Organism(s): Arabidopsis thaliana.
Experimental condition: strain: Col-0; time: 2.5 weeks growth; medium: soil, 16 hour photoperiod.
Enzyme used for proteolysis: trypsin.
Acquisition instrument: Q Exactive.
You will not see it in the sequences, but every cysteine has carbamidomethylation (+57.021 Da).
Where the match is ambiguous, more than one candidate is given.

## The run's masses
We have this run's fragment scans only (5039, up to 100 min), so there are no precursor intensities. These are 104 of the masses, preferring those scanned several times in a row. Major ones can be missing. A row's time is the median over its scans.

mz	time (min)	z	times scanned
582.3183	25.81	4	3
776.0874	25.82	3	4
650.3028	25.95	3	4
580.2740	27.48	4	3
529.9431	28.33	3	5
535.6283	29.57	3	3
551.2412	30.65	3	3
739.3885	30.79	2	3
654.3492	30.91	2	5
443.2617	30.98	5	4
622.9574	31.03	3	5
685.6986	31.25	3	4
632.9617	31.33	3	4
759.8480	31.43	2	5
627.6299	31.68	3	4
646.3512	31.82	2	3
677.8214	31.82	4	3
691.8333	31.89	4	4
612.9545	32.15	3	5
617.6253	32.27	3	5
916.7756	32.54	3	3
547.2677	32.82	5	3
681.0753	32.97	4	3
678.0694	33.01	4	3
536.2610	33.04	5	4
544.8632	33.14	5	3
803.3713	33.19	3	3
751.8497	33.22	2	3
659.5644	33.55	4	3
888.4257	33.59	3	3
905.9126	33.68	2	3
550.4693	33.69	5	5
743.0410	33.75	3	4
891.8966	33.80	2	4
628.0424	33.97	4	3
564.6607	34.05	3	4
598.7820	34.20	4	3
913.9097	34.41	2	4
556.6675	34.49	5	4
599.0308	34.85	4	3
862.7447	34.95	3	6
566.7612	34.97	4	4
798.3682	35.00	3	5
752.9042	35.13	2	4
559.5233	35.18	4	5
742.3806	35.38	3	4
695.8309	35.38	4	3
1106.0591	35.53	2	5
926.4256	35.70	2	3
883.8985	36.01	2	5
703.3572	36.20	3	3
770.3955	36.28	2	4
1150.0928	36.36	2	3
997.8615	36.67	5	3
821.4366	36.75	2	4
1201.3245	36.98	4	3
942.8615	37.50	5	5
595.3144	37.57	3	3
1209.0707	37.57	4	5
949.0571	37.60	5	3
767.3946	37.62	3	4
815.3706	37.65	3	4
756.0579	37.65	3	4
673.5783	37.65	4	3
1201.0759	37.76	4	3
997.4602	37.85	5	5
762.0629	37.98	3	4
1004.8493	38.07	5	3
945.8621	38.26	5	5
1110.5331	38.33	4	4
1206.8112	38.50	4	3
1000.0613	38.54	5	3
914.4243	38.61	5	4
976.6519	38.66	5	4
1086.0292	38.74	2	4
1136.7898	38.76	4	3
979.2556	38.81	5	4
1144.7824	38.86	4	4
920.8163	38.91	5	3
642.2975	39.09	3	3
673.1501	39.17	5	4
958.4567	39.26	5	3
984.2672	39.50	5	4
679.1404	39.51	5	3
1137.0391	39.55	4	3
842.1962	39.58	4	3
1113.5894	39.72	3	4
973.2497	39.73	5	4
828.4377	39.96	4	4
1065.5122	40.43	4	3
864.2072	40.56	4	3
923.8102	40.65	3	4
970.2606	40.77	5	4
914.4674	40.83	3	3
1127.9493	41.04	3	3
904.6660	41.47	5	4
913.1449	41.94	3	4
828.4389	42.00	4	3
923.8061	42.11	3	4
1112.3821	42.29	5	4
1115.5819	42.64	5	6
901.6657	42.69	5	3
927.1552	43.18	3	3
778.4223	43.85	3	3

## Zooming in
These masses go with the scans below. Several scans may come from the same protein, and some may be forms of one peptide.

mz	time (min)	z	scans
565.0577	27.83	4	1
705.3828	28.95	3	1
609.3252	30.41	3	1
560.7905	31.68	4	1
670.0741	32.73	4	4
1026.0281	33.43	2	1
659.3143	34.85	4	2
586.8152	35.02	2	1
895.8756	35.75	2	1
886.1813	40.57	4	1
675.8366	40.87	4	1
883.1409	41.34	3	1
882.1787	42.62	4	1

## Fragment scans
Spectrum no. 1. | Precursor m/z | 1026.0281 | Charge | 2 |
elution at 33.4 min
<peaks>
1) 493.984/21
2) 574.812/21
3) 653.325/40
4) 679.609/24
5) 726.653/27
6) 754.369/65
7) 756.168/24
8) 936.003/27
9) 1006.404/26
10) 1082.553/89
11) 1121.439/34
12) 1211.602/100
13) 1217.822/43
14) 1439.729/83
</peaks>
Matches:
1. VNLTNANLEGATVTGNTSFK (tentative, 60%)
From: Thylakoid lumenal 15 kDa protein 1, chloroplastic (At2g44920, O22160), if the peptide is right
Labelled peaks: 653.325 y6, 754.369 y7, 1082.553 y11, 1211.602 y12

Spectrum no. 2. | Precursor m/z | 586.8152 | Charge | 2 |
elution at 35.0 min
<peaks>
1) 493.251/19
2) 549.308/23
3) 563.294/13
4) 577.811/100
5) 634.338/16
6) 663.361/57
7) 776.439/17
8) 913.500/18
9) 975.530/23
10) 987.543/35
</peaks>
Matches:
1. QGPNLNGLFGR (good, 90%)
From: Cytochrome c-2 (CYTC-2, Q9T0G2) (or a close relative)
Labelled peaks: 549.308 y5, 663.361 y6, 776.439 y7, 987.543 y9, 577.811 p-H2O^2+

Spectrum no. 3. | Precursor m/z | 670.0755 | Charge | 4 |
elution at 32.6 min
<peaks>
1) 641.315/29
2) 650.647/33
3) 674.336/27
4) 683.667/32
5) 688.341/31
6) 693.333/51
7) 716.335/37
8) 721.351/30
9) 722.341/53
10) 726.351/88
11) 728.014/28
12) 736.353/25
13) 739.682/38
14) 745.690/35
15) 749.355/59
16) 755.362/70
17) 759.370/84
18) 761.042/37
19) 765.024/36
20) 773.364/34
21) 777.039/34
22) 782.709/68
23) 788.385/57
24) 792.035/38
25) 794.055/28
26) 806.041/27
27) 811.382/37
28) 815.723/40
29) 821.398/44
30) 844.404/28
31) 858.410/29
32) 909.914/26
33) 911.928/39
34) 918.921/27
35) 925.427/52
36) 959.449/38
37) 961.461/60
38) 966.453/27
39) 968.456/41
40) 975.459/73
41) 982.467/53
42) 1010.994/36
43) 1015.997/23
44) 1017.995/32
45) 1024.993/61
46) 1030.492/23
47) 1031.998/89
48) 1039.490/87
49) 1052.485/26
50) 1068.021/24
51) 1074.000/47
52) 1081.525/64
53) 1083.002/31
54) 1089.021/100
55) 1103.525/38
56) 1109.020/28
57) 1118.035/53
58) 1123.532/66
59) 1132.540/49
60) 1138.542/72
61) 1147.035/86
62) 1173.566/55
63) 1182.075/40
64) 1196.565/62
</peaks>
Matches: unassigned

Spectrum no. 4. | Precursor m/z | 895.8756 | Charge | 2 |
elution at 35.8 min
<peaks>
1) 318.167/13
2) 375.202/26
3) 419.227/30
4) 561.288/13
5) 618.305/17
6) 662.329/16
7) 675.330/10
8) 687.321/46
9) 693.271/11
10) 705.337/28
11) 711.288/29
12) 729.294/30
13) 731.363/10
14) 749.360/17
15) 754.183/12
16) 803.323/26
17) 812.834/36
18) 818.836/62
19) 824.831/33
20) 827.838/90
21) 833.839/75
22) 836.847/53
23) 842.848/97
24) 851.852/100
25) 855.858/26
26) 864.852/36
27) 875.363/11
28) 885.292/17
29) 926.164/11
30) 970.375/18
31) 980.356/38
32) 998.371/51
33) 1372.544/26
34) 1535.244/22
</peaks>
Matches: unassigned

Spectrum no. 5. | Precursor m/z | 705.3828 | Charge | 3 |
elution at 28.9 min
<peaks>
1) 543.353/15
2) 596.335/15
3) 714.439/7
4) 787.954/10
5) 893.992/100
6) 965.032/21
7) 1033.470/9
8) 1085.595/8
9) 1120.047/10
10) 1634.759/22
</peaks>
Matches:
1. GQAAPDFTLKDQNGKPVSLK (good, 90%)
From: Peroxiredoxin Q, chloroplastic (PRXQ, Q9LU86)
Labelled peaks: 543.353 y5, 1085.595 y10, 787.954 y14^2+, 893.992 y16^2+, 965.032 y18^2+

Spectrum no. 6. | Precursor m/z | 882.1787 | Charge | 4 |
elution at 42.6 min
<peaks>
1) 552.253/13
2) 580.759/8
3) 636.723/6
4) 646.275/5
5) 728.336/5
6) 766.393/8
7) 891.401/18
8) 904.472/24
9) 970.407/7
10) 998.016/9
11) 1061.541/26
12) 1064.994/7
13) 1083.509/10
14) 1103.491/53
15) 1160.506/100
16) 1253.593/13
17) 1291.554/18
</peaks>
Matches:
1. IYDKDGDYIGIKNLQAWAGLMGPDYNYFER (good, 90%)
From: PLAT domain-containing protein 1 (PLAT1, O65660)
Labelled peaks: 728.336 y5, 891.401 y6, 1103.491 y8, 552.253 y8^2+, 1160.506 y9, 580.759 y9^2+, 1291.554 y10, 646.275 y10^2+, 970.407 b8, 1083.509 b9, 1253.593 b11, 904.472 b16^2+, 1061.541 b19^2+

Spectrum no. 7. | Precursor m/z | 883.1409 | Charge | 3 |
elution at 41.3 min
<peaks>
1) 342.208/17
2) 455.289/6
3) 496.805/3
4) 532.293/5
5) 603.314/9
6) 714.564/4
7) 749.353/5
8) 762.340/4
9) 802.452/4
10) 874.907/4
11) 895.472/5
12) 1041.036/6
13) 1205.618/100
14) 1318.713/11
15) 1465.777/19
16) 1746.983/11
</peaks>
Matches:
1. MLQYPPSVVATAAIWILM(ox)EDKVR (tentative, 60%)
From: Cyclin-like domain-containing protein (C24_LOCUS20899, A0A5S9Y0X7), if the peptide is right
Labelled peaks: 1205.618 y9, 603.314 y9^2+, 1318.713 y10

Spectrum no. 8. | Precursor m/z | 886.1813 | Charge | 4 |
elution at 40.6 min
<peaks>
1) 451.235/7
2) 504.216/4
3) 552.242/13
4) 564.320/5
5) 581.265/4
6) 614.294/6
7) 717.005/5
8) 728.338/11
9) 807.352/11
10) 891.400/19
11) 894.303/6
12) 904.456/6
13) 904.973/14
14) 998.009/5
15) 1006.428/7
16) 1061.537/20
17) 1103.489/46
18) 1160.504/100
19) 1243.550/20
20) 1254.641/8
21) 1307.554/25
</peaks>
Compared with scan 6, the neutral mass is about 16.01 Da heavier. Recurring here: scan 6's b16^2+, b19^2+, y5, y6, y8, y8^2+ and y9. Moved by the same mass: scan 6's y10 to 1307.554.
Matches:
1. IYDKDGDYIGIKNLQAWAGLM(ox)GPDYNYFER (good, 90%)
From: PLAT domain-containing protein 1 (PLAT1, O65660)
Labelled peaks: 451.235 y3, 614.294 y4, 728.338 y5, 891.400 y6, 1006.428 y7, 1103.489 y8, 552.242 y8^2+, 1160.504 y9, 1307.554 y10, 807.352 b7, 904.456 b16^2+, 1061.537 b19^2+

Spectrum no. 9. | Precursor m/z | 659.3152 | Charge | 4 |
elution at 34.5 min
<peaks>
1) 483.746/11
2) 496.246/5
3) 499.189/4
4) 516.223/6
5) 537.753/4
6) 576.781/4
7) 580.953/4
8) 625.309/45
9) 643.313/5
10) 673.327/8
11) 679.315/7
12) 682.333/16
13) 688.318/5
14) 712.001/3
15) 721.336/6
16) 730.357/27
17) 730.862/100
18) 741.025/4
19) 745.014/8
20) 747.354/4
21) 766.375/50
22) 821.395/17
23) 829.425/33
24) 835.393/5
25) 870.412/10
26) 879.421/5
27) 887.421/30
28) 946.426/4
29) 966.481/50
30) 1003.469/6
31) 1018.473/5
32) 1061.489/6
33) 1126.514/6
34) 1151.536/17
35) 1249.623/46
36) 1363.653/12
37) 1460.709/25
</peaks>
Matches: no confident match

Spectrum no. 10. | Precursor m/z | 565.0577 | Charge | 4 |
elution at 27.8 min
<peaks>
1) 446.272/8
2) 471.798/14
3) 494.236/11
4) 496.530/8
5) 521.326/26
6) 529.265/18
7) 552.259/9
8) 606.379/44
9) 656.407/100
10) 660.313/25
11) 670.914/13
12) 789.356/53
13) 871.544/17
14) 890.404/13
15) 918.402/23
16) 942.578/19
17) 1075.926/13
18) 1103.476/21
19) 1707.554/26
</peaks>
Matches:
1. AARETMEEQGLVASKPVAITR (firm, 99%)
From: Uncharacterized protein At4g13200, chloroplastic (At4g13200, Q8LDV3)
Labelled peaks: 656.407 y6, 871.544 y8, 942.578 y9, 471.798 y9^2+, 521.326 y10^2+, 606.379 y12^2+, 529.265 b5, 660.313 b6, 789.356 b7, 918.402 b8, 1103.476 b10, 890.404 a8

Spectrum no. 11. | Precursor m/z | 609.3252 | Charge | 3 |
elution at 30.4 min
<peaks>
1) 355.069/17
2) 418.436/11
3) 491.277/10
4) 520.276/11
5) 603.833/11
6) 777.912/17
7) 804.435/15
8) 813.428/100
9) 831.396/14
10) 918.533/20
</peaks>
Matches:
1. SLAEDTYKAIDKGSLSK (good, 90%)
From: Outer envelope pore protein 16-1, chloroplastic (OEP161, Q9ZV24)
Labelled peaks: 491.277 y5, 918.533 y9, 777.912 y14^2+, 813.428 y15^2+

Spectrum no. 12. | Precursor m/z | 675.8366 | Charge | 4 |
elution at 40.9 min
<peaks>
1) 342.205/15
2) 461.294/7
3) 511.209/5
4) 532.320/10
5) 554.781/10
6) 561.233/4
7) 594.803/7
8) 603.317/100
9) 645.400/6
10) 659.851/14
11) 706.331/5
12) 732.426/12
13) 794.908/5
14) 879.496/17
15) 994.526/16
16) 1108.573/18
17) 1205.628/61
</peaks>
Matches:
1. M(ox)EQSAAPQPPTMPLPYLPSSVEASR (speculative, 35%)
2. MEQSAAPQPPTM(ox)PLPYLPSSVEASR (speculative, 25%)
These differ only in where the modification sits.
From: F15O4.11 (Q9LQH4), if the peptide is right
Labelled peaks (best match): 1108.573 y10, 1205.628 y11, 603.317 y11^2+, 659.851 y12^2+, 594.803 y11-NH3^2+

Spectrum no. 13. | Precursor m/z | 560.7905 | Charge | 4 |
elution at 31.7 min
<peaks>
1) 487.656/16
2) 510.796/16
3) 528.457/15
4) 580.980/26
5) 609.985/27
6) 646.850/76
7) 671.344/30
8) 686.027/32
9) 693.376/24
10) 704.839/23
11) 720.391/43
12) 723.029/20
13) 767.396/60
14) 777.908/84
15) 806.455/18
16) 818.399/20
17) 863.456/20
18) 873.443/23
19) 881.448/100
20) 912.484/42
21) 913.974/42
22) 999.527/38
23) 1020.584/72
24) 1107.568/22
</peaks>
Matches:
1. GQDLSGKDFSGQTLIRQDFK (good, 90%)
From: Thylakoid lumenal 15 kDa protein 1, chloroplastic (At2g44920, O22160)
Labelled peaks: 693.376 y5, 806.455 y6, 1020.584 y8, 510.796 y8^2+, 646.850 y11^2+, 720.391 y12^2+, 777.908 y13^2+, 913.974 y16^2+

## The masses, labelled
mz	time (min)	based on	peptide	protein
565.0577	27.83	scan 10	AARETMEEQGLVASKPVAITR	At4g13200
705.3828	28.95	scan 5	GQAAPDFTLKDQNGKPVSLK	PRXQ
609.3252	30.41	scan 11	SLAEDTYKAIDKGSLSK	OEP161
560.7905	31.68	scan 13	GQDLSGKDFSGQTLIRQDFK	At2g44920
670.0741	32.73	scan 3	unknown	-
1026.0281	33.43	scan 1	VNLTNANLEGATVTGNTSFK (uncertain)	At2g44920, if the peptide is right
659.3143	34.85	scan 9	unknown	-
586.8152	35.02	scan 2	QGPNLNGLFGR	CYTC-2 (or a close relative)
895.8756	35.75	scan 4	unknown	-
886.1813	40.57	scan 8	IYDKDGDYIGIKNLQAWAGLM(ox)GPDYNYFER	PLAT1
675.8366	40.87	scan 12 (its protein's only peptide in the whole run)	M(ox)EQSAAPQPPTMPLPYLPSSVEASR (only a guess)	F15O4.11 (Q9LQH4), if the peptide is right (rests on one peptide)
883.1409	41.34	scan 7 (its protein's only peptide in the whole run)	MLQYPPSVVATAAIWILM(ox)EDKVR (uncertain)	Cyclin-like domain-containing protein (A0A5S9Y0X7), if the peptide is right (rests on one peptide)
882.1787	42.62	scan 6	IYDKDGDYIGIKNLQAWAGLMGPDYNYFER	PLAT1